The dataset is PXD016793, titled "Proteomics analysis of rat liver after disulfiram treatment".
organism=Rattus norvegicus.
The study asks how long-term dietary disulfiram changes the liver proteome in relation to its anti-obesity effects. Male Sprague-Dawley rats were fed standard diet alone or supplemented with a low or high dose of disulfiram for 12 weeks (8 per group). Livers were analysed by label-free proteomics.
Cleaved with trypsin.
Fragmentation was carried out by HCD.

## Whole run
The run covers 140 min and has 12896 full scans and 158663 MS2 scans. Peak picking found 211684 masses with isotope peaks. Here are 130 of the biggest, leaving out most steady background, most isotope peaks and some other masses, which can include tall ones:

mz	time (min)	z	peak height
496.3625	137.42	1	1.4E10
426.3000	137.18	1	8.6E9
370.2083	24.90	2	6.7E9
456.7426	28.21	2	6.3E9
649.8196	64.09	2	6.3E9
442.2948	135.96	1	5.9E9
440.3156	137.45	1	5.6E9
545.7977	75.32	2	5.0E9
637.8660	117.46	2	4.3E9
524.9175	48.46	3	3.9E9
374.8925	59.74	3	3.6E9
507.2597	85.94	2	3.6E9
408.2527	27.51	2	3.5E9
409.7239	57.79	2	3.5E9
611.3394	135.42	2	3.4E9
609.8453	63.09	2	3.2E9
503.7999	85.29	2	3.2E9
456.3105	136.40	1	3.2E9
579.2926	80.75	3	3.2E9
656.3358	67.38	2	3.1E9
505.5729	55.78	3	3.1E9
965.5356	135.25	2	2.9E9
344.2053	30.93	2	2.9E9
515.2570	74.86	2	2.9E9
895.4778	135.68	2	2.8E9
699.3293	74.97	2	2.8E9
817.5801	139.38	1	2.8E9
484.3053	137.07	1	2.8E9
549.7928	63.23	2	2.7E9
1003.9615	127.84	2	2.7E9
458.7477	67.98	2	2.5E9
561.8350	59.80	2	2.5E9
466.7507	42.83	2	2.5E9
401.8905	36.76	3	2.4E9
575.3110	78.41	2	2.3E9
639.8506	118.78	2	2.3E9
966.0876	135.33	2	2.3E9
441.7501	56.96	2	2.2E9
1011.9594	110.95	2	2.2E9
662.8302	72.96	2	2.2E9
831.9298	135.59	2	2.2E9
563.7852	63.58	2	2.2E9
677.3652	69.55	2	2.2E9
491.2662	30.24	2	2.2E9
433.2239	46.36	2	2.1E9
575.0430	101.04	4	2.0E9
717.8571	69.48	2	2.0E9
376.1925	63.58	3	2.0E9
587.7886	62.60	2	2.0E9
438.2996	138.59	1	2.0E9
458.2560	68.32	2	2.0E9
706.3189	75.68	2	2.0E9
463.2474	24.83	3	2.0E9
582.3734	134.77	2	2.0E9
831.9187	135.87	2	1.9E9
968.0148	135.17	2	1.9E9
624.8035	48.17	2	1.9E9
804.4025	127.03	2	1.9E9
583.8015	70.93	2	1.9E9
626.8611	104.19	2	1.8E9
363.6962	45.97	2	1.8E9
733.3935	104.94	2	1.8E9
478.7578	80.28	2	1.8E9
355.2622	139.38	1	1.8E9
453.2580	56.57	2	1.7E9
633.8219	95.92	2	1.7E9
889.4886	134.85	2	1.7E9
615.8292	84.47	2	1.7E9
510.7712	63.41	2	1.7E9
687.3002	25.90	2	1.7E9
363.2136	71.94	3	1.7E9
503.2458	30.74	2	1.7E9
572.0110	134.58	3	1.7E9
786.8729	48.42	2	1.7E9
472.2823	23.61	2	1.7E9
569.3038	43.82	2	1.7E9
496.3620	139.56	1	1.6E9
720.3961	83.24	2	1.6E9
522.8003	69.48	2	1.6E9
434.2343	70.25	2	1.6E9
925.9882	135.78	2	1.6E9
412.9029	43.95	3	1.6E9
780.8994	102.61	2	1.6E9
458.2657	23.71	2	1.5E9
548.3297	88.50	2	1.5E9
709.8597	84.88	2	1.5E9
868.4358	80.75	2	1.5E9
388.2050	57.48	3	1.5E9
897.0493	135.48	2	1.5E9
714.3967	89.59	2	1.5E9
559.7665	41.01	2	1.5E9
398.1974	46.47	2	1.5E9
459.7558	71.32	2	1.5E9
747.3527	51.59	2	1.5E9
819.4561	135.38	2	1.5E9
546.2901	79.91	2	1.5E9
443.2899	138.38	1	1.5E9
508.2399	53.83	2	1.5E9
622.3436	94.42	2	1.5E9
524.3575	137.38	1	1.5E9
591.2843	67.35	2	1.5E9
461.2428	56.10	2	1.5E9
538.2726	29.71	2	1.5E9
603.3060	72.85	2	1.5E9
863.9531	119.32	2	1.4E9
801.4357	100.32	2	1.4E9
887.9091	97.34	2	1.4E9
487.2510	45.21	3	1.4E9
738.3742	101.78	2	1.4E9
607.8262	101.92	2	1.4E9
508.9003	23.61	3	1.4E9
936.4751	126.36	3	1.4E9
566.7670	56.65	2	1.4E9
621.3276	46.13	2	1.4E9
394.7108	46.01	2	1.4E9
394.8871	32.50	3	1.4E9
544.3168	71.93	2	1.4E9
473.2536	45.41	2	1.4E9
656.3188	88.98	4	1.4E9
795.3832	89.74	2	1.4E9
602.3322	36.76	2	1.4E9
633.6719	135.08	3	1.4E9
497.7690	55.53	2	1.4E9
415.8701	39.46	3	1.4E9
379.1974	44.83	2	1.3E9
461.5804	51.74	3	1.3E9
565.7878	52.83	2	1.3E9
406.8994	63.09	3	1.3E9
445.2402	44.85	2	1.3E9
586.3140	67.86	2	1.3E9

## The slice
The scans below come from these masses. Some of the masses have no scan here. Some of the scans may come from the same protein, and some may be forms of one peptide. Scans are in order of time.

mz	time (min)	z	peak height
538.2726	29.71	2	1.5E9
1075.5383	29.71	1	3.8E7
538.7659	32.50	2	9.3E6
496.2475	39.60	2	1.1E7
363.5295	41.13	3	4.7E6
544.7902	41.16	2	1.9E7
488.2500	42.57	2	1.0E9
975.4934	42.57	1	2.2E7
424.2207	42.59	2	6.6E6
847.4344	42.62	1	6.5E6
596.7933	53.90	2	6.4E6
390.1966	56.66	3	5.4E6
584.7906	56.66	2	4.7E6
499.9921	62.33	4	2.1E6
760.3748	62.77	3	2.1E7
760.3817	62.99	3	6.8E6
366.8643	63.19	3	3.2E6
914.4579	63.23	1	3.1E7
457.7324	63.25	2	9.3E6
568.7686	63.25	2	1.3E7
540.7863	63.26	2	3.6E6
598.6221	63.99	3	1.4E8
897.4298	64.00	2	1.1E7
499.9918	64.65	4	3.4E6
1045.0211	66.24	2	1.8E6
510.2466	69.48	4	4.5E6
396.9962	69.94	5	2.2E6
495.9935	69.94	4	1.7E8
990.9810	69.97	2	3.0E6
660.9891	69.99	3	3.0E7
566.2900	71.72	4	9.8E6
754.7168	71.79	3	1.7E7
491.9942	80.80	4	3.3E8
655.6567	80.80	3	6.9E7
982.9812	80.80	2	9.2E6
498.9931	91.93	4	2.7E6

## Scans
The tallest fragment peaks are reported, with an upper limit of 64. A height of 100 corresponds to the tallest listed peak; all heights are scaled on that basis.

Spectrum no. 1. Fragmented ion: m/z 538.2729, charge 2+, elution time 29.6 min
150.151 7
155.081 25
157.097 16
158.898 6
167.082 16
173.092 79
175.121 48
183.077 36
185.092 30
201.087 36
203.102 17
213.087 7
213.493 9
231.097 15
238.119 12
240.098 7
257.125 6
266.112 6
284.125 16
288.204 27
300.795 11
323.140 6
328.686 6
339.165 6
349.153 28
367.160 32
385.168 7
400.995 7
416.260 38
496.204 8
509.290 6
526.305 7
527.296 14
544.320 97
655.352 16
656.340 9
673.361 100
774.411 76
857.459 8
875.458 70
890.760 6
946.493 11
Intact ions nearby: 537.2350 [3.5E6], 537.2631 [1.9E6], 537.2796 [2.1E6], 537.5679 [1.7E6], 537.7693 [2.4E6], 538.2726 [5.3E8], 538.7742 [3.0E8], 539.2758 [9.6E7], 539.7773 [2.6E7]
Annotation: 173.092: a2, 175.121: y1, 183.077: b2-H2O, 185.092: int TT-H2O, 201.087: b2, 203.102: int TT, 213.087: int TE-H2O, 231.097: int TE, 257.125: int QQ, 284.125: b3-H2O, 288.204: y2, 385.168: b4-H2O, 416.260: y3, 526.305: y4-H2O, 527.296: y4-NH3, 544.320: y4, 655.352: y5-H2O, 656.340: y5-NH3, 673.361: y5, 774.411: y6, 857.459: y7-H2O, 875.458: y7, 946.493: y8
Hits:
* EATTEQQLR (confidence 99%)
Source protein: Betaine--homocysteine S-methyltransferase 1 (Bhmt, O09171)

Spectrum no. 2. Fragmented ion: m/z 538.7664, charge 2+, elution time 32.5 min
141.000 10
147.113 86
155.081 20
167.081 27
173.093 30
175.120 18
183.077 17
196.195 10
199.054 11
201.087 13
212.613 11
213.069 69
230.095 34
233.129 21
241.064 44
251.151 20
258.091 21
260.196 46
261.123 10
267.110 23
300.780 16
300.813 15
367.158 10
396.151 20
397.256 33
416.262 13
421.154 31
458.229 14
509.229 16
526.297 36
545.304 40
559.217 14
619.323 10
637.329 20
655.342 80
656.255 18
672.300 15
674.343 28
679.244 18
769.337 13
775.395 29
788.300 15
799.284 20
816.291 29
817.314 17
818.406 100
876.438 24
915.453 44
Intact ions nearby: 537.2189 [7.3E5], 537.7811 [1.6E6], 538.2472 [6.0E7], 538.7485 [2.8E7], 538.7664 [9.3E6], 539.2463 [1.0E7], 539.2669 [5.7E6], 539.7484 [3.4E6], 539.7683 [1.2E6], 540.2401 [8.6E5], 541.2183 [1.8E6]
Relative to scan 1, this peptide measures about 0.99 Da heavier. Recurring here: scan 1's b2, y1 and y3. Shifted by that mass: scan 1's y4 to 545.304, y5 to 674.343, y6 to 775.395, y7 to 876.438.
Annotation: 173.093: a2, 175.120: y1, 183.077: b2-H2O, 201.087: b2, 416.262: y3, 545.304: y4, 674.343: y5, 775.395: y6, 876.438: y7
Hits:
* EATTEQ[+0.9840]QLR (confidence 95%)
Source protein: Betaine--homocysteine S-methyltransferase 1 (Bhmt, O09171)

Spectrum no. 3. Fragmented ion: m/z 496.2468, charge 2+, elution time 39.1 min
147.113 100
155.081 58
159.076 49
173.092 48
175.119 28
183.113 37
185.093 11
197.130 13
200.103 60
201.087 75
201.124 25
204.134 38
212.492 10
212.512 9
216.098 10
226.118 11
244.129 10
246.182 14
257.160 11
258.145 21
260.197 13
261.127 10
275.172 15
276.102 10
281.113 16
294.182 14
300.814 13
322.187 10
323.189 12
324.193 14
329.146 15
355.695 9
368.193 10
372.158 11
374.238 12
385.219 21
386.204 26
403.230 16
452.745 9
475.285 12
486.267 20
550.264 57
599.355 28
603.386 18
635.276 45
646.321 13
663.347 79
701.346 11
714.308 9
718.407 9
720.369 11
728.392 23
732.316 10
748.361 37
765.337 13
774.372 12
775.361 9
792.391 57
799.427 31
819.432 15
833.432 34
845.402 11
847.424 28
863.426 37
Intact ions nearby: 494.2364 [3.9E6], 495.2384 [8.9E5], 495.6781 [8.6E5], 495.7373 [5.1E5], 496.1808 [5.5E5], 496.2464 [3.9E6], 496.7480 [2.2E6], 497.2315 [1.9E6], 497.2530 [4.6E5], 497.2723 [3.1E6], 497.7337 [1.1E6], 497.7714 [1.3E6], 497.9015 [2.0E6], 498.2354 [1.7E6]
Annotation: 147.113: y1, 200.103: b3, 257.160: y2-H2O, 258.145: y2-NH3, 275.172: y2, 329.146: b4, 385.219: y3-H2O, 386.204: y3-NH3, 403.230: y3, 486.267: y4-CH4SO, 550.264: y4, 599.355: y5-CH4SO, 646.321: y5-NH3, 663.347: y5, 728.392: y6-CH4SO, 774.372: y6-H2O, 775.361: y6-NH3, 792.391: y6, 799.427: y7-CH4SO, 863.426: y7
Hits:
* GAAELM[+15.9949]QQK (confidence 99%)
Source protein: Betaine--homocysteine S-methyltransferase 1 (Bhmt, O09171)

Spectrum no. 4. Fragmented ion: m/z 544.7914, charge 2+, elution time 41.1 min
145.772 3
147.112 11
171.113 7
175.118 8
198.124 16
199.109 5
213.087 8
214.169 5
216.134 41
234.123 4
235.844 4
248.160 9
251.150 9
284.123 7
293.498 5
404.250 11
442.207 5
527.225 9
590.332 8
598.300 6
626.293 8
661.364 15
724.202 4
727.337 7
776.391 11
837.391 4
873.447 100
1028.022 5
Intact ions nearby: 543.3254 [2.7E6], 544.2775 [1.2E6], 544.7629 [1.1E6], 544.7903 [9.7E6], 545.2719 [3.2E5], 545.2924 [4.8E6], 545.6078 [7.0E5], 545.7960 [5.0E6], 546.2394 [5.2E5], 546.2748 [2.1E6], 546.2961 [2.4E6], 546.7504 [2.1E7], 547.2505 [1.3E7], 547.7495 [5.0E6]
Annotation: 147.112: y1, 198.124: b2-H2O, 199.109: b2-NH3, 213.087: int PD, 216.134: b2, 248.160: y2, 284.123: int PDA, 404.250: y4, 527.225: int PDAWG, 590.332: y5, 626.293: int PDAWGV, 661.364: y6, 776.391: y7, 873.447: y8
Hits:
* SKPDAWGVTK (confidence 99%)
Source protein: Betaine--homocysteine S-methyltransferase 1 (Bhmt, O09171)

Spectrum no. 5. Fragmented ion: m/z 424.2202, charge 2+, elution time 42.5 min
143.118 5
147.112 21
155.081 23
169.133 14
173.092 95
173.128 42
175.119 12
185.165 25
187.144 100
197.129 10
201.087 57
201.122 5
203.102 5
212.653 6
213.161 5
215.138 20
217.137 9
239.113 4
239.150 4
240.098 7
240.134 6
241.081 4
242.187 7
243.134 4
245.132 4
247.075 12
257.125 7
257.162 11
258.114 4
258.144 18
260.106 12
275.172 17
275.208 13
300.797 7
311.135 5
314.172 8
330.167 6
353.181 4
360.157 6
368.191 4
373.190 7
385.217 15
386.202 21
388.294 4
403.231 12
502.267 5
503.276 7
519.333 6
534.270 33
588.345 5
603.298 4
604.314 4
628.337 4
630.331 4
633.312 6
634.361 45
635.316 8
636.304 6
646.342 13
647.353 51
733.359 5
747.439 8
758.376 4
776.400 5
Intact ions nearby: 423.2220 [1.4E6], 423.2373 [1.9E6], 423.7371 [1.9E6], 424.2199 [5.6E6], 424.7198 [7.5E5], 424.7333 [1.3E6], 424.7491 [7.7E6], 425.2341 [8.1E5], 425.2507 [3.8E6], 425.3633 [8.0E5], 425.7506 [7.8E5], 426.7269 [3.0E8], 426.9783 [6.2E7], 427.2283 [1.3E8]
Against scan 3, the neutral mass is about 144.05 Da lighter. The peaks in common include scan 3's y1, y2 and y3.
Annotation: 147.112: y1, 173.092: a2, 201.087: b2, 257.162: y2-H2O, 258.144: y2-NH3, 275.172: y2, 314.172: b3, 373.190: int LMQ, 385.217: y3-H2O, 386.202: y3-NH3, 403.231: y3, 534.270: y4, 630.331: y5-NH3, 647.353: y5, 776.400: y6
Hits:
* AELMQQK (confidence 99%)
Source protein: Betaine--homocysteine S-methyltransferase 1 (Bhmt, O09171)

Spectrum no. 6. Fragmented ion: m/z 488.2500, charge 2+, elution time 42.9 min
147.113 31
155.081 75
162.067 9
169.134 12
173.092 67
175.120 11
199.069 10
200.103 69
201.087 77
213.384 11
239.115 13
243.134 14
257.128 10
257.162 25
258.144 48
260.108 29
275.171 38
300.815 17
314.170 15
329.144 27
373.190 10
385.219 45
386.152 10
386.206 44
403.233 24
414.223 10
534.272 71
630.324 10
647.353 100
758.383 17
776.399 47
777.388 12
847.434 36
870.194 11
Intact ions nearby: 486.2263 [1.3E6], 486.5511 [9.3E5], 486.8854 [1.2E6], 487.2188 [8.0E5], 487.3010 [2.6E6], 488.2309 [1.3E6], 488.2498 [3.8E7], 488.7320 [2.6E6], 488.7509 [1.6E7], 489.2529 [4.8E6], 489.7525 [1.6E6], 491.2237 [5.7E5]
Compared with scan 3, the neutral mass is about 15.99 Da lighter. The peaks in common include scan 3's b3, b4, y1, y2 and y3. Shifted by that mass: scan 3's y4 to 534.272, y5 to 647.353, y6 to 776.399, y7 to 847.434.
Annotation: 147.113: y1, 173.092: int AE-CO, 200.103: b3, 201.087: int AE, 243.134: int EL, 257.162: y2-H2O, 258.144: y2-NH3, 260.108: int MQ, 275.171: y2, 314.170: int AEL, 329.144: b4, 373.190: int LMQ, 385.219: y3-H2O, 386.206: y3-NH3, 403.233: y3, 534.272: y4, 630.324: y5-NH3, 647.353: y5, 758.383: y6-H2O, 776.399: y6, 847.434: y7
Hits:
* GAAELMQQK (confidence 99%)
Source protein: Betaine--homocysteine S-methyltransferase 1 (Bhmt, O09171)

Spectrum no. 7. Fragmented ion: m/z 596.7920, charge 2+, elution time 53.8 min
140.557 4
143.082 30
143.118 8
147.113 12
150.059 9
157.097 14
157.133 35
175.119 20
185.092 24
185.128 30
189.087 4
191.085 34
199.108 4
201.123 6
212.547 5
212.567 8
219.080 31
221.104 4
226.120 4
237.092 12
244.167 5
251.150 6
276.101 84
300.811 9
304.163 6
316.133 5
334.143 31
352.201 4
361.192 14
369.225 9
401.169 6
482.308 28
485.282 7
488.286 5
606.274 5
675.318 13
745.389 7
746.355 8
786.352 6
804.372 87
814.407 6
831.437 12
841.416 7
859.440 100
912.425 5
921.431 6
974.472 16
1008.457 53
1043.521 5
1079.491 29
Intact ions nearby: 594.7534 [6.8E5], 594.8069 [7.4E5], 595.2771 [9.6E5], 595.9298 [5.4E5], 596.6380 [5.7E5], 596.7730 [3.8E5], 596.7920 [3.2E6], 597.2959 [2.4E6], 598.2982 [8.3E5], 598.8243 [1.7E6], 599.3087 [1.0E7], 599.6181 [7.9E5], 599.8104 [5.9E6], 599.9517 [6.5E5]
Annotation: 150.059: y1, 157.097: int PS-CO, 157.133: a2, 185.092: int PS, 185.128: b2, 219.080: y2-H2O, 237.092: y2, 244.167: a3, 316.133: y3-H2O, 334.143: y3, 485.282: b5, 745.389: b7, 859.440: b8, 921.431: y8, 1008.457: y9, 1043.521: b10, 1079.491: y10
Hits:
* IASGRPYNPSM (confidence 99%)
Source protein: Betaine--homocysteine S-methyltransferase 1 (Bhmt, O09171)

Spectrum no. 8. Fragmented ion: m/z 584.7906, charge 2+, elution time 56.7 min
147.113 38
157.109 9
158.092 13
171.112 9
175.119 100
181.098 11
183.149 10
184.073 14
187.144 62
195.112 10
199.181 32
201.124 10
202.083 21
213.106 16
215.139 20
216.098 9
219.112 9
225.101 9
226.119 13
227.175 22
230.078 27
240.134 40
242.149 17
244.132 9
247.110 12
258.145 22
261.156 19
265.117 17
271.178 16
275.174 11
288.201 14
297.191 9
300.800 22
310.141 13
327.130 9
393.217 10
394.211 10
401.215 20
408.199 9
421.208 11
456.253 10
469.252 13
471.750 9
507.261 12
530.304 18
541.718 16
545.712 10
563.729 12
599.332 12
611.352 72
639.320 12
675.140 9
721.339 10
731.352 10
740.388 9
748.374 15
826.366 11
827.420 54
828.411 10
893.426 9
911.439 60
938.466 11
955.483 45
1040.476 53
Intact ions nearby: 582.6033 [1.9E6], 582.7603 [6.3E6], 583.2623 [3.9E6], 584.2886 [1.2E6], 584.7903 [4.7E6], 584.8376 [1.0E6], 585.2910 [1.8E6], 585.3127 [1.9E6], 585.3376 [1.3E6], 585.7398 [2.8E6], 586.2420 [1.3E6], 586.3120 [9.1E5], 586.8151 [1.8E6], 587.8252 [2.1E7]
Annotation: 157.109: y1-H2O, 158.092: y1-NH3, 175.119: y1, 240.134: b2-H2O, 258.145: b2, 271.178: y2-NH3, 288.201: y2, 393.217: a3, 421.208: b3, 530.304: y4, 731.352: y5-NH3, 748.374: y5, 911.439: y6, 1040.476: y7
Hits:
* KEYW[+31.9898]QNLR (confidence 90%)
Source protein: Betaine--homocysteine S-methyltransferase 1 (Bhmt, O09171)

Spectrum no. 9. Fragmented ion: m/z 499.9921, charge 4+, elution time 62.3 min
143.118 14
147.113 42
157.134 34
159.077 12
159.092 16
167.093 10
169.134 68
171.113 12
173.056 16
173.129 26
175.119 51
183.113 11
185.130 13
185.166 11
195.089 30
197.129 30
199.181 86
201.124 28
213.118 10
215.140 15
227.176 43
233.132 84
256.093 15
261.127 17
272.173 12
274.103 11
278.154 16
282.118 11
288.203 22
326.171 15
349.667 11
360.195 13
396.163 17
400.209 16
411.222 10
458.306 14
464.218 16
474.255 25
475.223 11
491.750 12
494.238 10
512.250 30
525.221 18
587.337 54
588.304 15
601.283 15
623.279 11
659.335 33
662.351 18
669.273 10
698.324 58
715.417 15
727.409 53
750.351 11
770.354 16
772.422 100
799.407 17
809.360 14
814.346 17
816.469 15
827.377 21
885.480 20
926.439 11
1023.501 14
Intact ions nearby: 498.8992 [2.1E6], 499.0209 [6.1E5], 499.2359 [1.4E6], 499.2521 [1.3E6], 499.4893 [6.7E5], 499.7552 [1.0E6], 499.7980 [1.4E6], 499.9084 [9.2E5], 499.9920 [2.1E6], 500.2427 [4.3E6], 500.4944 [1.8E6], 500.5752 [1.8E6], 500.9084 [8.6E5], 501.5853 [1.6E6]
Annotation: 159.092: imm(W), 167.093: a2, 175.119: y1, 195.089: b2, 282.118: b3, 288.203: y2, 525.221: b5, 587.337: y4, 669.273: b7, 715.417: y5, 816.469: y6
Hits:
* HGSWGSGLDM[+15.9949]HTKPW[+15.9949]IR (confidence 55%)
* HGSWGSGLDM[+15.9949]HTKP[+15.9949]WIR (confidence 20%)
Source protein: Betaine--homocysteine S-methyltransferase 1 (Bhmt, O09171), if the peptide is right

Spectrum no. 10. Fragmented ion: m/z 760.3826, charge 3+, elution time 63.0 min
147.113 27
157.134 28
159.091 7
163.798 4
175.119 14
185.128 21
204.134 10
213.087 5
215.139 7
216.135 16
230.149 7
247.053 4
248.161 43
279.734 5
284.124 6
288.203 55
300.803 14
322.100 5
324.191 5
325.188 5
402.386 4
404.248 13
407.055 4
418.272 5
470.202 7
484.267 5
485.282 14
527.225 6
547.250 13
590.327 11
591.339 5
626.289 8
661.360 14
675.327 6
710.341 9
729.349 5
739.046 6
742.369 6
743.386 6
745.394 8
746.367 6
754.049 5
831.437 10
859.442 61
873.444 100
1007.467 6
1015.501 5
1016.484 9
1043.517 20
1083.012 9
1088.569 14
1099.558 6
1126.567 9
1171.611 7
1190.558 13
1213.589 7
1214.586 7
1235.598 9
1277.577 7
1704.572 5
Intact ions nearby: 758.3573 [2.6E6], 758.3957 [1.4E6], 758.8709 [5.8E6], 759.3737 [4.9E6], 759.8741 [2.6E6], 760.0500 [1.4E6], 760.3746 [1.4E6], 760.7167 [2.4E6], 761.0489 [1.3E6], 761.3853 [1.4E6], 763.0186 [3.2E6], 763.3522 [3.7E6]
Annotation: 147.113: y1, 157.134: a2, 159.091: imm(W), 185.128: b2, 213.087: int PD, 216.135: int SK, 230.149: y2-H2O, 248.161: y2, 284.124: int PDA, 404.248: y4, 470.202: int PDAW, 485.282: b5, 527.225: int PDAWG, 547.250: int PSM[+15.9949]SK, 590.327: y5, 626.289: int PDAWGV, 661.360: y6, 710.341: y13 2+, 745.394: b7, 754.049: prec-H2O 3+, 831.437: a8, 859.442: b8, 873.444: y8, 1007.467: b19-NH3 2+, 1043.517: b10, 1083.012: y20 2+, 1088.569: y10, 1171.611: y11-CH4SO, 1190.558: b11, 1213.589: b12-CH4SO, 1214.586: b12-CH4SO isotope, 1235.598: y11, 1277.577: b12
Hits:
* IASGRPYNPSM[+15.9949]SKPDAWGVTK with an M+1 precursor (confidence 99%)
Source protein: Betaine--homocysteine S-methyltransferase 1 (Bhmt, O09171)

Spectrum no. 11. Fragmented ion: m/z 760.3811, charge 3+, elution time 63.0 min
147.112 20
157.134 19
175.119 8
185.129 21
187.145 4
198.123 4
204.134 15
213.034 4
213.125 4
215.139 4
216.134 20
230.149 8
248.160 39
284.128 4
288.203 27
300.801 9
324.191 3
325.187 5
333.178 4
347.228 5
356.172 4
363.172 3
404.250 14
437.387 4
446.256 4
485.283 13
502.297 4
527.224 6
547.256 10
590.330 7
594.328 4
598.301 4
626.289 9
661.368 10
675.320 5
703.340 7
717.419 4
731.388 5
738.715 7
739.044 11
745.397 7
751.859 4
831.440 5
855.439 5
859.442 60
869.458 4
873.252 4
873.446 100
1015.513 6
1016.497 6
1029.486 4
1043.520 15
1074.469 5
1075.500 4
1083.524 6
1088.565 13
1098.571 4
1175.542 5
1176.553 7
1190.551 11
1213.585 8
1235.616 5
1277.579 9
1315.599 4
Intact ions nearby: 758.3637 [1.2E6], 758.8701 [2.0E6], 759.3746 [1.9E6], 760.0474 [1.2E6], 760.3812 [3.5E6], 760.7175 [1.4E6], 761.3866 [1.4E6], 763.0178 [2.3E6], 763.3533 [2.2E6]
Annotation: 147.112: y1, 157.134: a2, 185.129: b2, 198.123: int SK-H2O, 216.134: int SK, 230.149: y2-H2O, 248.160: y2, 347.228: y3, 363.172: int M[+15.9949]SK, 404.250: y4, 485.283: b5, 527.224: int PDAWG, 547.256: int PSM[+15.9949]SK, 590.330: y5, 626.289: int PDAWGV, 661.368: y6, 703.340: b13 2+, 738.715: prec-CH4SO 3+, 739.044: prec-CH4SO 3+ isotope, 745.397: b7, 855.439: y8-H2O, 859.442: b8, 873.446: y8, 1043.520: b10, 1088.565: y10, 1190.551: b11, 1235.616: y11, 1277.579: b12
Hits:
* IASGRPYNPSM[+15.9949]SKPDAWGVTK with an M+1 precursor (confidence 98%)
Source protein: Betaine--homocysteine S-methyltransferase 1 (Bhmt, O09171)

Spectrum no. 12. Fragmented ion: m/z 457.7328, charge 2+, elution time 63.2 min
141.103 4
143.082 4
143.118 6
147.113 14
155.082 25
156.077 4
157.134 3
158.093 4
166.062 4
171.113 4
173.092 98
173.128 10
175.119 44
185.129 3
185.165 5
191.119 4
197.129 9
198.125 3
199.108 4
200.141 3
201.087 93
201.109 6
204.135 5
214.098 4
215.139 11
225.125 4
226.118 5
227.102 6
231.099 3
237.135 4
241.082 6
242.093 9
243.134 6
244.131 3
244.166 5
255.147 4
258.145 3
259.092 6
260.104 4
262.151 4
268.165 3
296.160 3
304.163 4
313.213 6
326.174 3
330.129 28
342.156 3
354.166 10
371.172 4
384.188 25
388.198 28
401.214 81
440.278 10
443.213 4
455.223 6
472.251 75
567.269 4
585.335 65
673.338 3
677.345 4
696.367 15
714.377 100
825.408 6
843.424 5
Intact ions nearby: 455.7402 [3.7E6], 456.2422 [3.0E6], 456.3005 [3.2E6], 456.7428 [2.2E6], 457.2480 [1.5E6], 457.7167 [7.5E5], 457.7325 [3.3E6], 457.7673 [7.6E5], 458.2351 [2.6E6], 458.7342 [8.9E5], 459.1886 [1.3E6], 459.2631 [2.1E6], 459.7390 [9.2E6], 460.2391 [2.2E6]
Annotation: 157.134: int LA-CO, 158.093: y1-NH3, 173.092: a2, 175.119: y1, 185.129: int LA, 199.108: int PE-CO, 201.087: b2, 215.139: int EL-CO, 225.125: int EL-H2O, 227.102: int PE, 231.099: int EE-CO, 241.082: int EE-H2O, 243.134: int EL, 259.092: int EE, 304.163: y2, 330.129: b3, 384.188: y3-NH3, 401.214: y3, 443.213: b4, 455.223: y4-NH3, 472.251: y4, 585.335: y5, 696.367: y6-H2O, 714.377: y6, 825.408: y7-H2O, 843.424: y7
Hits:
* AEELAPER (confidence 99%)
Source protein: Betaine--homocysteine S-methyltransferase 1 (Bhmt, O09171) (or a close relative)

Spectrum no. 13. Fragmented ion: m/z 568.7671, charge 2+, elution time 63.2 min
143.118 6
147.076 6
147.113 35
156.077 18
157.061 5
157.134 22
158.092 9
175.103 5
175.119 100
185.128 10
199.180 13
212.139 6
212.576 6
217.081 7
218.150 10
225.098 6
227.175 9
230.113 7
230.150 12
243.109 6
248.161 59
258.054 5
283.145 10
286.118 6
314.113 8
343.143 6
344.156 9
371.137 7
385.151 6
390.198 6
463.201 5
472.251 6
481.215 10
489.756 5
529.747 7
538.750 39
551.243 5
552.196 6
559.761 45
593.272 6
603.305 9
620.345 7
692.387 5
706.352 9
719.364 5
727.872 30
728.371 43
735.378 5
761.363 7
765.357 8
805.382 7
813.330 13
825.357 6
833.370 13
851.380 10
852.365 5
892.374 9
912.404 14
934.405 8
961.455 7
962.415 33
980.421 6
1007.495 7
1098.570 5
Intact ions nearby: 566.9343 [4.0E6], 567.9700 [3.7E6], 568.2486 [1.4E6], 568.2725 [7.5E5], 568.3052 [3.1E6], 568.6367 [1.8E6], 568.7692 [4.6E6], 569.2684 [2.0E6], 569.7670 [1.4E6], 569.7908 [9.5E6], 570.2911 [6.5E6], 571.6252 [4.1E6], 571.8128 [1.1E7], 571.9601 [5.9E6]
Compared with scan 12, the neutral mass is about 222.07 Da heavier. The two peak together, so the shorter may have broken off the longer in the ion source. Recurring here: scan 12's y1 and y4. Shifted by that mass: that scan's b3 to 552.196 (b5 here).
Annotation: 157.134: a2, 158.092: y1-NH3, 175.119: y1, 185.128: b2, 472.251: y4, 552.196: b5, 559.761: prec-H2O 2+, 833.370: b8, 962.415: b9
Hits:
* AIAEELAPER with a calcium ion in place of two protons (+37.947 Da) (unlocalised) (confidence 55%)
Source protein: Betaine--homocysteine S-methyltransferase 1 (Bhmt, O09171) (or a close relative), if the peptide is right

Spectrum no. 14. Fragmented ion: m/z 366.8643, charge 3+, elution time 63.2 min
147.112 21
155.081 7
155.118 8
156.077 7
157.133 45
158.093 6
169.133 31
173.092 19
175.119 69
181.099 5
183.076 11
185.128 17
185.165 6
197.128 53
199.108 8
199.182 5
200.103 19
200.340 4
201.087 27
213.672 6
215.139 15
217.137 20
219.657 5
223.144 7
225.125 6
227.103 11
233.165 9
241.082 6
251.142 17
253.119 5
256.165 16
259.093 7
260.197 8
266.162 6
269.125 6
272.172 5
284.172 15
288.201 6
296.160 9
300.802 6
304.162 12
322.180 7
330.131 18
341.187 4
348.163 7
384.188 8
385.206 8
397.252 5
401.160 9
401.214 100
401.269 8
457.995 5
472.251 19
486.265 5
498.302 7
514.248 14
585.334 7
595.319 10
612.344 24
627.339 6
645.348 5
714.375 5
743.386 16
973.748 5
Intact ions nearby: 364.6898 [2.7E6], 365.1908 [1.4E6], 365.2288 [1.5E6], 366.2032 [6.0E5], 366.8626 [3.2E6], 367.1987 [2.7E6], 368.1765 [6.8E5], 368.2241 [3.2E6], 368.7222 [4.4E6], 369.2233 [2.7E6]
Compared with scan 12, this peptide measures about 184.12 Da heavier. The peaks in common include scan 12's y1, y2, y3, y4, y5 and y6. Shifted by that mass: scan 12's b2 to 385.206 (b4 here), b3 to 514.248 (b5 here), b4 to 627.339 (b6 here).
Annotation: 157.133: a2, 158.093: y1-NH3, 175.119: y1, 185.128: b2, 256.165: b3, 304.162: y2, 330.131: int AEE, 384.188: y3-NH3, 385.206: b4, 401.214: y3, 472.251: y4, 514.248: b5, 585.334: y5, 627.339: b6, 714.375: y6
Hits:
* AIAEELAPER (confidence 99%)
Source protein: Betaine--homocysteine S-methyltransferase 1 (Bhmt, O09171) (or a close relative)

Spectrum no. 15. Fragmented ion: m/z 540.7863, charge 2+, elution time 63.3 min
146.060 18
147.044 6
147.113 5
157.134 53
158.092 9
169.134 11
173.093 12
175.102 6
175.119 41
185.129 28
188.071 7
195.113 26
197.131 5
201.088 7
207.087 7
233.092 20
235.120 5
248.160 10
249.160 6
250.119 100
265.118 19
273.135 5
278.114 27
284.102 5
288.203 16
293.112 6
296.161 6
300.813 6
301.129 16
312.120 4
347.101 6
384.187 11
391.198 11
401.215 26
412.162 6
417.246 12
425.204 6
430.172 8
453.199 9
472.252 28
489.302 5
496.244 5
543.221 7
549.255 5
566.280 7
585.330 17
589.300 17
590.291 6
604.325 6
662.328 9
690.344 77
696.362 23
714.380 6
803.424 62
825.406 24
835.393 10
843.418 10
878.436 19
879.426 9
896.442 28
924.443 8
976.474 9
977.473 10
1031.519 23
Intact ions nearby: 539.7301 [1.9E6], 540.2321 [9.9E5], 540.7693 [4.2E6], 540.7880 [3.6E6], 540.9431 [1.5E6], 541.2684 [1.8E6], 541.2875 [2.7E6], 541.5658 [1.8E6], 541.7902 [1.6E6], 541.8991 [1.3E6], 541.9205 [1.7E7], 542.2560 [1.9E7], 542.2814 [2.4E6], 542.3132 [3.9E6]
Annotation: none
Hits: not identified

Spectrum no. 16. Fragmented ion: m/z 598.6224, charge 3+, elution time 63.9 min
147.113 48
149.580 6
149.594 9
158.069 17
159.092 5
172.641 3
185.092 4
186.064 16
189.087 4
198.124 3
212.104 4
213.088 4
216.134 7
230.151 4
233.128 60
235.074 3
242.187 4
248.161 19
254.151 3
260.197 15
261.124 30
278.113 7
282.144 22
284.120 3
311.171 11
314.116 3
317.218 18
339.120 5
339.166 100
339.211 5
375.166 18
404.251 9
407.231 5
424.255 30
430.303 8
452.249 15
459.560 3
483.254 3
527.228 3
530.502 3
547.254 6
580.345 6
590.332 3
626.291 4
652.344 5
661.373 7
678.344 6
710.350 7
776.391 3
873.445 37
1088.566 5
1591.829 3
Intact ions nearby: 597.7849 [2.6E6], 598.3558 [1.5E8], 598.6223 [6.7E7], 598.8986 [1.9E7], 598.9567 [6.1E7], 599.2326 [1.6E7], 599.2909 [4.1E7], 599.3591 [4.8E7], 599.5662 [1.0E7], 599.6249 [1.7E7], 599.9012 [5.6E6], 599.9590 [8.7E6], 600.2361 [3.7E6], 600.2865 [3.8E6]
Compared with scan 4, this peptide measures about 705.28 Da heavier. The peaks in common include scan 4's y1, y2, y4, y5, y6, y7 and y8.
Annotation: 147.113: y1, 159.092: imm(W), 185.092: int PS, 198.124: int SK-H2O, 212.104: int NP, 213.088: int PD, 216.134: int SK, 230.151: y2-H2O, 233.128: a2, 235.074: int SM[+15.9949], 248.161: y2, 261.124: b2, 278.113: int YN, 375.166: b3, 404.251: y4, 527.228: int PDAWG, 547.254: int PSM[+15.9949]SK, 590.332: y5, 626.291: int PDAWGV, 661.373: y6, 710.350: y13 2+, 776.391: y7, 873.445: y8, 1088.566: y10
Hits:
* PYNPSM[+15.9949]SKPDAWGVTK (confidence 95%)
* PYNP[+15.9949]SMSKPDAWGVTK (confidence 5%)
Source protein: Betaine--homocysteine S-methyltransferase 1 (Bhmt, O09171)

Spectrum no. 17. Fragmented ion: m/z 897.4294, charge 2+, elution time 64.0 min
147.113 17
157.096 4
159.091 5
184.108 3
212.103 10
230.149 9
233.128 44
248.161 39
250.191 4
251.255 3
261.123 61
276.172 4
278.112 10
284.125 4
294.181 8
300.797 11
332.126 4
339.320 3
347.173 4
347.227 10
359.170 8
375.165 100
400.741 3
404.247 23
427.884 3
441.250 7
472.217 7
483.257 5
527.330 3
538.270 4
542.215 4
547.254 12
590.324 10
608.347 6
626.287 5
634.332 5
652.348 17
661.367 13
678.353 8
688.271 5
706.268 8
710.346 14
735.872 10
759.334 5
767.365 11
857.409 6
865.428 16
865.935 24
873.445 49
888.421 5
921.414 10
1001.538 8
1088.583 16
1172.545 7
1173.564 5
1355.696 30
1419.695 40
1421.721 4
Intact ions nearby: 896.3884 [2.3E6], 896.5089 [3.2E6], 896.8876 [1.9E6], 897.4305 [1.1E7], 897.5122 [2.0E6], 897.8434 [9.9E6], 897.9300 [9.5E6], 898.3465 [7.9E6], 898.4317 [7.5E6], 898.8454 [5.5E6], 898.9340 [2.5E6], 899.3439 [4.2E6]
Same neutral mass as scan 16, in a different charge state and at about the same time. Recurring here: scan 16's y1, y2, y4, y5, y6, y8, y10 and y13 2+.
Annotation: 147.113: y1, 157.096: int GV, 159.091: imm(W), 184.108: int NP-CO, 212.103: int NP, 230.149: y2-H2O, 233.128: a2, 248.161: y2, 261.123: b2, 278.112: int YN, 284.125: int PDA, 332.126: int PSM[+15.9949], 347.173: a3, 347.227: y3, 375.165: b3, 404.247: y4, 472.217: b4, 542.215: b5-NH3, 547.254: int PSM[+15.9949]SK, 590.324: y5, 626.287: int PDAWGV, 661.367: y6, 678.353: y13-CH4SO 2+, 688.271: b6-H2O, 710.346: y13 2+, 767.365: y14 2+, 857.409: b8-CH4SO, 865.428: prec-CH4SO 2+, 865.935: prec-CH4SO 2+ isotope, 873.445: y8, 888.421: prec-H2O 2+, 921.414: b8, 1001.538: y9, 1088.583: y10, 1355.696: y13-CH4SO, 1419.695: y13
Hits:
* PYNPSM[+15.9949]SKPDAWGVTK (confidence 98%)
Source protein: Betaine--homocysteine S-methyltransferase 1 (Bhmt, O09171)

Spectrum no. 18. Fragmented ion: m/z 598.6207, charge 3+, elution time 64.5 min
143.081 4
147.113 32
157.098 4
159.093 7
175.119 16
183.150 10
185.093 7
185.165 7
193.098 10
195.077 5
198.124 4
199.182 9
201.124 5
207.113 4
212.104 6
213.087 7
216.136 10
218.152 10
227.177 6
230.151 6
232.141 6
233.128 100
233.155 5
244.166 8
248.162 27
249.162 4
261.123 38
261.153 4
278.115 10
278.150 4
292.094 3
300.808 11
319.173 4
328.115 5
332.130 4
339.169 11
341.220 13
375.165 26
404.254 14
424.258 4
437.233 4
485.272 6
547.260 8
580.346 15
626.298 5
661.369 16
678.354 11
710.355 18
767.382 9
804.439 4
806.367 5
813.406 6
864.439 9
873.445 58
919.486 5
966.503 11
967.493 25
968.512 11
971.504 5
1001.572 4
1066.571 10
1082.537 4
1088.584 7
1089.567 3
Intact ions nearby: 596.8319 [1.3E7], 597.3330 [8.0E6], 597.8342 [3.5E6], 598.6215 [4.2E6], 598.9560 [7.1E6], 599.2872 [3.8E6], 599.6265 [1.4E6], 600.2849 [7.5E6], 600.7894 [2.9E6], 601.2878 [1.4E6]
Same neutral mass as scan 17, in a different charge state and at about the same time. Shared peaks include that scan's y1, y2, y4, y6, y8, y10, y13 2+ and y14 2+.
Annotation: 147.113: y1, 157.098: int GV, 159.093: imm(W), 185.093: int PS, 198.124: int SK-H2O, 201.124: int VT, 212.104: int NP, 213.087: int PD, 216.136: int SK, 230.151: y2-H2O, 233.128: a2, 248.162: y2, 261.123: b2, 278.115: int YN, 332.130: int PSM[+15.9949], 375.165: b3, 404.254: y4, 437.233: y8 2+, 547.260: int PSM[+15.9949]SK, 626.298: int PDAWGV, 661.369: y6, 678.354: y13-CH4SO 2+, 710.355: y13 2+, 767.382: y14 2+, 873.445: y8, 1088.584: y10
Hits:
* PYNPSM[+15.9949]SKPDAWGVTK (confidence 95%)
* PYNP[+15.9949]SMSKPDAWGVTK (confidence 5%)
Source protein: Betaine--homocysteine S-methyltransferase 1 (Bhmt, O09171)

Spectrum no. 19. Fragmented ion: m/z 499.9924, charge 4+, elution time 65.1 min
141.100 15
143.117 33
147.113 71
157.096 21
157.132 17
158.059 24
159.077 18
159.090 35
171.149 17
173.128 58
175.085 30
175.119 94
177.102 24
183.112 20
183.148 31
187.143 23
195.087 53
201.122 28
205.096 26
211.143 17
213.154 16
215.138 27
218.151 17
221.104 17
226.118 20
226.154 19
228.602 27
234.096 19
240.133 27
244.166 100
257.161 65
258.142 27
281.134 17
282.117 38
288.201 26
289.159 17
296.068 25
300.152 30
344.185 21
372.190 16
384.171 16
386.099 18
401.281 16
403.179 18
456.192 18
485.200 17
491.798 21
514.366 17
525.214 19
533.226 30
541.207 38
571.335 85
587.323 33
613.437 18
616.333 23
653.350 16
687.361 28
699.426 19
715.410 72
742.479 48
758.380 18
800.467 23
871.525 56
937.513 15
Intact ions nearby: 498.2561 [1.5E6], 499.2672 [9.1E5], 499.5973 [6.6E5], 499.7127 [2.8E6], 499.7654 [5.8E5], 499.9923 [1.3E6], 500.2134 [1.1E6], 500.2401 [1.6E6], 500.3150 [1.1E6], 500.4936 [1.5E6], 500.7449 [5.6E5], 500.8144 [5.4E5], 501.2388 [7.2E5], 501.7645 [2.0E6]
Annotation: 159.090: imm(W), 175.119: y1, 195.087: b2, 240.133: int SGL-H2O, 258.142: int SGL, 282.117: b3, 288.201: y2, 541.207: b5, 571.335: y4, 699.426: y5, 800.467: y6, 937.513: y7
Hits:
* HGSW[+15.9949]GSGLDM[+15.9949]HTKPWIR (confidence 60%)
* HGSWGSGLDM[+15.9949]H[+15.9949]TKPWIR (confidence 5%)
Source protein: Betaine--homocysteine S-methyltransferase 1 (Bhmt, O09171), if the peptide is right

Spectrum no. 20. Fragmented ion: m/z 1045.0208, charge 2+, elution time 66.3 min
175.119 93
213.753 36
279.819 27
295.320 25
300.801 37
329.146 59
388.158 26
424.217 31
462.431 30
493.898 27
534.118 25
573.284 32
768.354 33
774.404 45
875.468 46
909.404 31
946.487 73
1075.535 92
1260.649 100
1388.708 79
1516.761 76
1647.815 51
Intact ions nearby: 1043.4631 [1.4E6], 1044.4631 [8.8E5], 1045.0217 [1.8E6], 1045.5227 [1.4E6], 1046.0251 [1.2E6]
Compared with scan 1, the neutral mass is about 1013.50 Da heavier. Shared peaks include that scan's y1, y6, y7 and y8.
Annotation: 175.119: y1, 329.146: b4, 424.217: b5-H2O, 573.284: int MQQK[+57.0215], 774.404: y6, 875.468: y7, 946.487: y8, 1075.535: y9, 1260.649: y10, 1388.708: y11, 1516.761: y12, 1647.815: y13
Hits:
* GAAELMQQK[+57.0215]EATTEQQLR (confidence 75%)
Source protein: Betaine--homocysteine S-methyltransferase 1 (Bhmt, O09171), if the peptide is right

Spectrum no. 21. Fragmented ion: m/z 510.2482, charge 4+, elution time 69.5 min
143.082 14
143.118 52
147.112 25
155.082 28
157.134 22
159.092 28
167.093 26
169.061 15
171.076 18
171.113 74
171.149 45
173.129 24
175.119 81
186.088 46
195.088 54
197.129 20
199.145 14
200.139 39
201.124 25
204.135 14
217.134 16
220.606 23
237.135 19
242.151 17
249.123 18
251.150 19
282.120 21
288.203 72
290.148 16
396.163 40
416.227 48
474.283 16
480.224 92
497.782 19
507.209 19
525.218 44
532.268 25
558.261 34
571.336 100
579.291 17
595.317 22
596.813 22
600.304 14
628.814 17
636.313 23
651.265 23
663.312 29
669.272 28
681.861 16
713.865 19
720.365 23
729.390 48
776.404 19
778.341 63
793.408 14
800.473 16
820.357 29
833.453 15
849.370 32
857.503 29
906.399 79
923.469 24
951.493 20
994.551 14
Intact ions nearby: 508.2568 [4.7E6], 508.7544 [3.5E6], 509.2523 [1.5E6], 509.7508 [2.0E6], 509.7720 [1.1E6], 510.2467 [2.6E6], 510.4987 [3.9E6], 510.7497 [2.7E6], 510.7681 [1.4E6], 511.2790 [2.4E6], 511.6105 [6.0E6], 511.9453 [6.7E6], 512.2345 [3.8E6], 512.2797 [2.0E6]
Annotation: 159.092: imm(W), 167.093: a2, 175.119: y1, 195.088: b2, 282.120: b3, 288.203: y2, 474.283: y3, 497.782: y7 2+, 507.209: b5-H2O, 525.218: b5, 571.336: y4, 596.813: y9-CH4SO 2+, 628.814: y9 2+, 651.265: b7-H2O, 669.272: b7, 713.865: y11 2+, 800.473: y6, 994.551: y7
Hits:
* HGSWGSGLDM[+15.9949]H[+57.0215]TKPWIR (confidence 40%)
* HGSWGSGLDM[+15.9949]HTK[+57.0215]PWIR (confidence 30%)
Source protein: Betaine--homocysteine S-methyltransferase 1 (Bhmt, O09171), if the peptide is right

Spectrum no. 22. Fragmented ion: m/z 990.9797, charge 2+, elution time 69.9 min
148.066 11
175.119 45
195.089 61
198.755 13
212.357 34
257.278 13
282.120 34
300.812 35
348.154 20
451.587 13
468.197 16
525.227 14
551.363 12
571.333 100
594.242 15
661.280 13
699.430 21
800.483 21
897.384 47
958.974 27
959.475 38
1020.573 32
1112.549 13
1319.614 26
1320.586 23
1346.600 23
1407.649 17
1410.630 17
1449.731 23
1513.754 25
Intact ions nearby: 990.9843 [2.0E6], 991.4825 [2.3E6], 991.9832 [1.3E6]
Annotation: 175.119: y1, 195.089: b2, 282.120: b3, 468.197: b4, 525.227: b5, 571.333: y4, 594.242: b6-H2O, 699.430: y5, 800.483: y6, 897.384: b9, 958.974: prec-CH4SO 2+, 959.475: prec-CH4SO 2+ isotope, 1020.573: y8-CH4SO, 1410.630: b13, 1513.754: y13
Hits:
* HGSWGSGLDM[+15.9949]HTKPWIR (confidence 99%)
Source protein: Betaine--homocysteine S-methyltransferase 1 (Bhmt, O09171)

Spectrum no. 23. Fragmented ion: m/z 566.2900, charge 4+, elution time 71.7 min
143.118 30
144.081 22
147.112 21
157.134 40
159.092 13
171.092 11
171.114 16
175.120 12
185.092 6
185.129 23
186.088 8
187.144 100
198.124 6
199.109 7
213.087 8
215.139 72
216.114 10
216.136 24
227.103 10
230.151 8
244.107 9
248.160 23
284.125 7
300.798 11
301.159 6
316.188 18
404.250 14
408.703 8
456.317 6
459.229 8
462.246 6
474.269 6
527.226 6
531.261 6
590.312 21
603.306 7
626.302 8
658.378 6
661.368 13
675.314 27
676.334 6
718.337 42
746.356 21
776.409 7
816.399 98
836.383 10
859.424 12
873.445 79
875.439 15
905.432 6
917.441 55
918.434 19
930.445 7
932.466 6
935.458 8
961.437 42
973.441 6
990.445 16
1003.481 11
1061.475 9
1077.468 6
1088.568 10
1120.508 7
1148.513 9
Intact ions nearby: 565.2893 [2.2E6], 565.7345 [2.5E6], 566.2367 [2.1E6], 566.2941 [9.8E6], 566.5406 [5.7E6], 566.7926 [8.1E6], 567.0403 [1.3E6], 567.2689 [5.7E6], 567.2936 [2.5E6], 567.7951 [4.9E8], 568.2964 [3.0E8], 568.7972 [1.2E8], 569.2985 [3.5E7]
Against scan 4, this peptide measures about 1173.56 Da heavier. Recurring here: that scan's y1, y2, y4, y6 and y8.
Annotation: 147.112: y1, 157.134: a2, 159.092: imm(W), 185.129: b2, 230.151: y2-H2O, 248.160: y2, 284.125: int PDA, 301.159: int SGR, 404.250: y4, 527.226: int PDAWG, 531.261: int PSMSK, 661.368: y6, 873.445: y8, 1088.568: y10
Hits:
* IASGRPYNPSMSKPDAWGVTK (confidence 90%)
Source protein: Betaine--homocysteine S-methyltransferase 1 (Bhmt, O09171)

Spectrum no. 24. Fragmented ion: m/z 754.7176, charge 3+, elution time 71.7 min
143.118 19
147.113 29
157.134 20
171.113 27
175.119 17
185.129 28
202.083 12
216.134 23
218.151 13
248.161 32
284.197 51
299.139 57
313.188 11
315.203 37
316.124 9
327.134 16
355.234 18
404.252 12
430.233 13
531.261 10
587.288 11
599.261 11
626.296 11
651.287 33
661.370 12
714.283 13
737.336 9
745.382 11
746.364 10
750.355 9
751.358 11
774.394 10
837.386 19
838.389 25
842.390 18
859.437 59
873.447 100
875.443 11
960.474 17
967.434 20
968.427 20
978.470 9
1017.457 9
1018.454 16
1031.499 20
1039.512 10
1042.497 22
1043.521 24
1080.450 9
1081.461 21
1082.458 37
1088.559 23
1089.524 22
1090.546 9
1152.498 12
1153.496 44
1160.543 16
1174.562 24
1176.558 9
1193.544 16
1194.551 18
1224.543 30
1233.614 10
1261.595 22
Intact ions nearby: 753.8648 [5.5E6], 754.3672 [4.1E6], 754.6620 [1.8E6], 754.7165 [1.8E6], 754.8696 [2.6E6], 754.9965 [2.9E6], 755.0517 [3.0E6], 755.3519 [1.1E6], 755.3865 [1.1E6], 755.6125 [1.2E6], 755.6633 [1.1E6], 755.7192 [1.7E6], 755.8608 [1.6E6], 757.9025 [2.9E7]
The same neutral mass as scan 23, at another charge and at about the same time. Shared peaks include scan 23's b2, y1, y2, y4, y6, y8 and y10.
Annotation: 147.113: y1, 157.134: a2, 185.129: b2, 248.161: y2, 313.188: int SKP, 404.252: y4, 430.233: b8 2+, 531.261: int PSMSK, 626.296: int PDAWGV, 661.370: y6, 750.355: y14-H2O 2+, 859.437: b8, 873.447: y8, 1039.512: y19 2+, 1043.521: b10, 1088.559: y10, 1174.562: b11, 1261.595: b12
Hits:
* IASGRPYNPSMSKPDAWGVTK (confidence 99%)
Source protein: Betaine--homocysteine S-methyltransferase 1 (Bhmt, O09171)
Probable second peptide in the scan: GILAADESVGTM[+15.9949]GNR, 2+, precursor 753.86. Ions: 171.113: b2, 175.119: y1, 284.197: b3, 355.234: b4, 651.287: y6, 837.386: y8, 1081.461: y10, 1152.498: y11

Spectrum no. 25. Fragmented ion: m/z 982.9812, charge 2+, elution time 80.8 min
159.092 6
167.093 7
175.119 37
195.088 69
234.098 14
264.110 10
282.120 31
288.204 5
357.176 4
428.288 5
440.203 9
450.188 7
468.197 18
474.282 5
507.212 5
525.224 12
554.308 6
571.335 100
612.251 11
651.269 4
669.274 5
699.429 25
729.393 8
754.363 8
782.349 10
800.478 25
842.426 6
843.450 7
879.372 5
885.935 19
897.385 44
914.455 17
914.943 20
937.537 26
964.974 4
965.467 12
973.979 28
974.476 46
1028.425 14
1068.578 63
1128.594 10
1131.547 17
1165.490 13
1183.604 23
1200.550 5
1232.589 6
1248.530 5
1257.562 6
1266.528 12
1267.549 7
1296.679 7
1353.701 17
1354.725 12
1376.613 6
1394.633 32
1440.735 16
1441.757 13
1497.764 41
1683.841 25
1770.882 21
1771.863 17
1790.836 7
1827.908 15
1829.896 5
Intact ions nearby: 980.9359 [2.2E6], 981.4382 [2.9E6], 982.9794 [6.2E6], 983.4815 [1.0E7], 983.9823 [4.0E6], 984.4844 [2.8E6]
Against scan 22, the neutral mass is about 16.00 Da lighter. Recurring here: that scan's b3, b4, b5, b9, y1, y4, y5 and y6. Shifted by that mass: scan 22's b13 to 1394.633, y13 to 1497.764.
Annotation: 159.092: imm(W), 167.093: a2, 175.119: y1, 195.088: b2, 264.110: b3-H2O, 282.120: b3, 288.204: y2, 440.203: a4, 450.188: b4-H2O, 468.197: b4, 474.282: y3, 507.212: b5-H2O, 525.224: b5, 554.308: y4-NH3, 571.335: y4, 612.251: b6, 651.269: b7-H2O, 669.274: b7, 699.429: y5, 754.363: a8, 782.349: b8, 800.478: y6, 842.426: y14 2+, 879.372: b9-H2O, 885.935: y15 2+, 897.385: b9, 914.455: y16 2+, 937.537: y7, 973.979: prec-H2O 2+, 974.476: prec-NH3 2+, 1028.425: b10, 1068.578: y8, 1165.490: b11, 1183.604: y9, 1248.530: b12-H2O, 1266.528: b12, 1296.679: y10, 1353.701: y11, 1376.613: b13-H2O, 1394.633: b13, 1440.735: y12, 1497.764: y13, 1683.841: y14, 1770.882: y15, 1790.836: b16, 1827.908: y16
Hits:
* HGSWGSGLDMHTKPWIR (confidence 99%)
Source protein: Betaine--homocysteine S-methyltransferase 1 (Bhmt, O09171)

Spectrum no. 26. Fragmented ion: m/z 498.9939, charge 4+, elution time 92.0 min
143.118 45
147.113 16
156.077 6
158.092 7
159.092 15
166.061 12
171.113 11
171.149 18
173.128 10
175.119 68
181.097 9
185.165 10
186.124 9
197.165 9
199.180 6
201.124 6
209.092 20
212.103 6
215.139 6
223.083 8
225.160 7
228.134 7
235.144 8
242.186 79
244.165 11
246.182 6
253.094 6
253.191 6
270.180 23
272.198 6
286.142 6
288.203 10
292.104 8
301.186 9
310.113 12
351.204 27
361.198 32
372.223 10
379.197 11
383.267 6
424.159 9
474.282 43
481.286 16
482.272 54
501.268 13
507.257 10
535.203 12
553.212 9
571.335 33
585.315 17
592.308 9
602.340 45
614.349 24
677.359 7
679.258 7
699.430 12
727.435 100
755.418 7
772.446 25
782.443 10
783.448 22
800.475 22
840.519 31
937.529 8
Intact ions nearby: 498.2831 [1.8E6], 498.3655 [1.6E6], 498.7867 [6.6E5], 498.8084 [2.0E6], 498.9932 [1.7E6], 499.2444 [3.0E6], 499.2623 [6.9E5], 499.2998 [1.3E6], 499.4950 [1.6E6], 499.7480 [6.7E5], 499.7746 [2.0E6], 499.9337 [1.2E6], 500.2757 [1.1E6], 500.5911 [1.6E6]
Relative to scan 25, the neutral mass is about 28.00 Da heavier. Recurring here: that scan's y1, y2, y3, y4, y5, y6 and y7. Shifted by that mass: scan 25's b2 to 223.083, b3 to 310.113, b5 to 553.212.
Annotation: 158.092: y1-NH3, 159.092: imm(W), 166.061: b1, 175.119: y1, 223.083: b2, 286.142: int GLD, 288.203: y2, 292.104: b3-H2O, 310.113: b3, 474.282: y3, 535.203: b5-H2O, 553.212: b5, 571.335: y4, 592.308: y9 2+, 677.359: y11 2+, 679.258: b7-H2O, 699.430: y5, 783.448: y6-NH3, 800.475: y6, 937.529: y7
Hits:
* [+27.9949]-HGSWGSGLDMHTKPWIR (confidence 90%)
Source protein: Betaine--homocysteine S-methyltransferase 1 (Bhmt, O09171)

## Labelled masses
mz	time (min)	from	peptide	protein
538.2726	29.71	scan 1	EATTEQQLR	Bhmt
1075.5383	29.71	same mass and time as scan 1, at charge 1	EATTEQQLR	Bhmt
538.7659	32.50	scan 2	EATTEQ[+0.9840]QLR	Bhmt
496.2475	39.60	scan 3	GAAELM[+15.9949]QQK	Bhmt
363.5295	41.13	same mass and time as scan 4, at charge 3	SKPDAWGVTK	Bhmt
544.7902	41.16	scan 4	SKPDAWGVTK	Bhmt
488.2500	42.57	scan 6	GAAELMQQK	Bhmt
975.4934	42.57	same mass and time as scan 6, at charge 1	GAAELMQQK	Bhmt
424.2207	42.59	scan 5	AELMQQK	Bhmt
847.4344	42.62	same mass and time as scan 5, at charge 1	AELMQQK	Bhmt
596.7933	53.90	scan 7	IASGRPYNPSM	Bhmt
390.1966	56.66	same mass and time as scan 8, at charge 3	KEYW[+31.9898]QNLR	Bhmt
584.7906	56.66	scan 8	KEYW[+31.9898]QNLR	Bhmt
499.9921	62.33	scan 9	HGSWGSGLDM[+15.9949]HTKPW[+15.9949]IR (uncertain)	Bhmt, if the peptide is right
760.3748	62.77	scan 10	IASGRPYNPSM[+15.9949]SKPDAWGVTK with an M+1 precursor	Bhmt
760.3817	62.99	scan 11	IASGRPYNPSM[+15.9949]SKPDAWGVTK with an M+1 precursor	Bhmt
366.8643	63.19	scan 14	AIAEELAPER	Bhmt (or a close relative)
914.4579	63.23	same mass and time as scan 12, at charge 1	AEELAPER	Bhmt (or a close relative)
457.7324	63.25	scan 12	AEELAPER	Bhmt (or a close relative)
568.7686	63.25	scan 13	AIAEELAPER plus a calcium ion in place of two protons (+37.947 Da), site not determined (uncertain)	Bhmt (or a close relative), if the peptide is right
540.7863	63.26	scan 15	unknown	-
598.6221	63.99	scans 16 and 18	PYNPSM[+15.9949]SKPDAWGVTK (site uncertain)	Bhmt
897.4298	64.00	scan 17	PYNPSM[+15.9949]SKPDAWGVTK	Bhmt
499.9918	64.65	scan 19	HGSW[+15.9949]GSGLDM[+15.9949]HTKPWIR (uncertain)	Bhmt, if the peptide is right
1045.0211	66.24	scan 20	GAAELMQQK[+57.0215]EATTEQQLR (uncertain)	Bhmt, if the peptide is right
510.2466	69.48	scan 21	HGSWGSGLDM[+15.9949]H[+57.0215]TKPWIR (only a guess)	Bhmt, if the peptide is right
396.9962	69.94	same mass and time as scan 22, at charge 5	HGSWGSGLDM[+15.9949]HTKPWIR	Bhmt
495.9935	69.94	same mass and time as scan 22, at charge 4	HGSWGSGLDM[+15.9949]HTKPWIR	Bhmt
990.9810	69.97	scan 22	HGSWGSGLDM[+15.9949]HTKPWIR	Bhmt
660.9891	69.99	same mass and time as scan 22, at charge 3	HGSWGSGLDM[+15.9949]HTKPWIR	Bhmt
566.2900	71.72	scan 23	IASGRPYNPSMSKPDAWGVTK	Bhmt
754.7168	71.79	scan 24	IASGRPYNPSMSKPDAWGVTK	Bhmt
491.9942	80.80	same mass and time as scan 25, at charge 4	HGSWGSGLDMHTKPWIR	Bhmt
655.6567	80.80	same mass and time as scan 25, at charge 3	HGSWGSGLDMHTKPWIR	Bhmt
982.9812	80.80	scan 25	HGSWGSGLDMHTKPWIR	Bhmt
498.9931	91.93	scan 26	[+27.9949]-HGSWGSGLDMHTKPWIR	Bhmt

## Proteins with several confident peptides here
- Scans 1, 2, 3, 4, 5, 6, 7, 8, 10, 11, 12, 14, 16, 17, 18, 22, 23, 24, 25 and 26: 11 peptides of Betaine--homocysteine S-methyltransferase 1 (Bhmt, O09171). These scans cover residues 309-318, 328-344 and 349-395 of its 407 residues. 2 of the peptides could also come from a close relative. Scans 9, 13, 19, 20 and 21 may belong here too.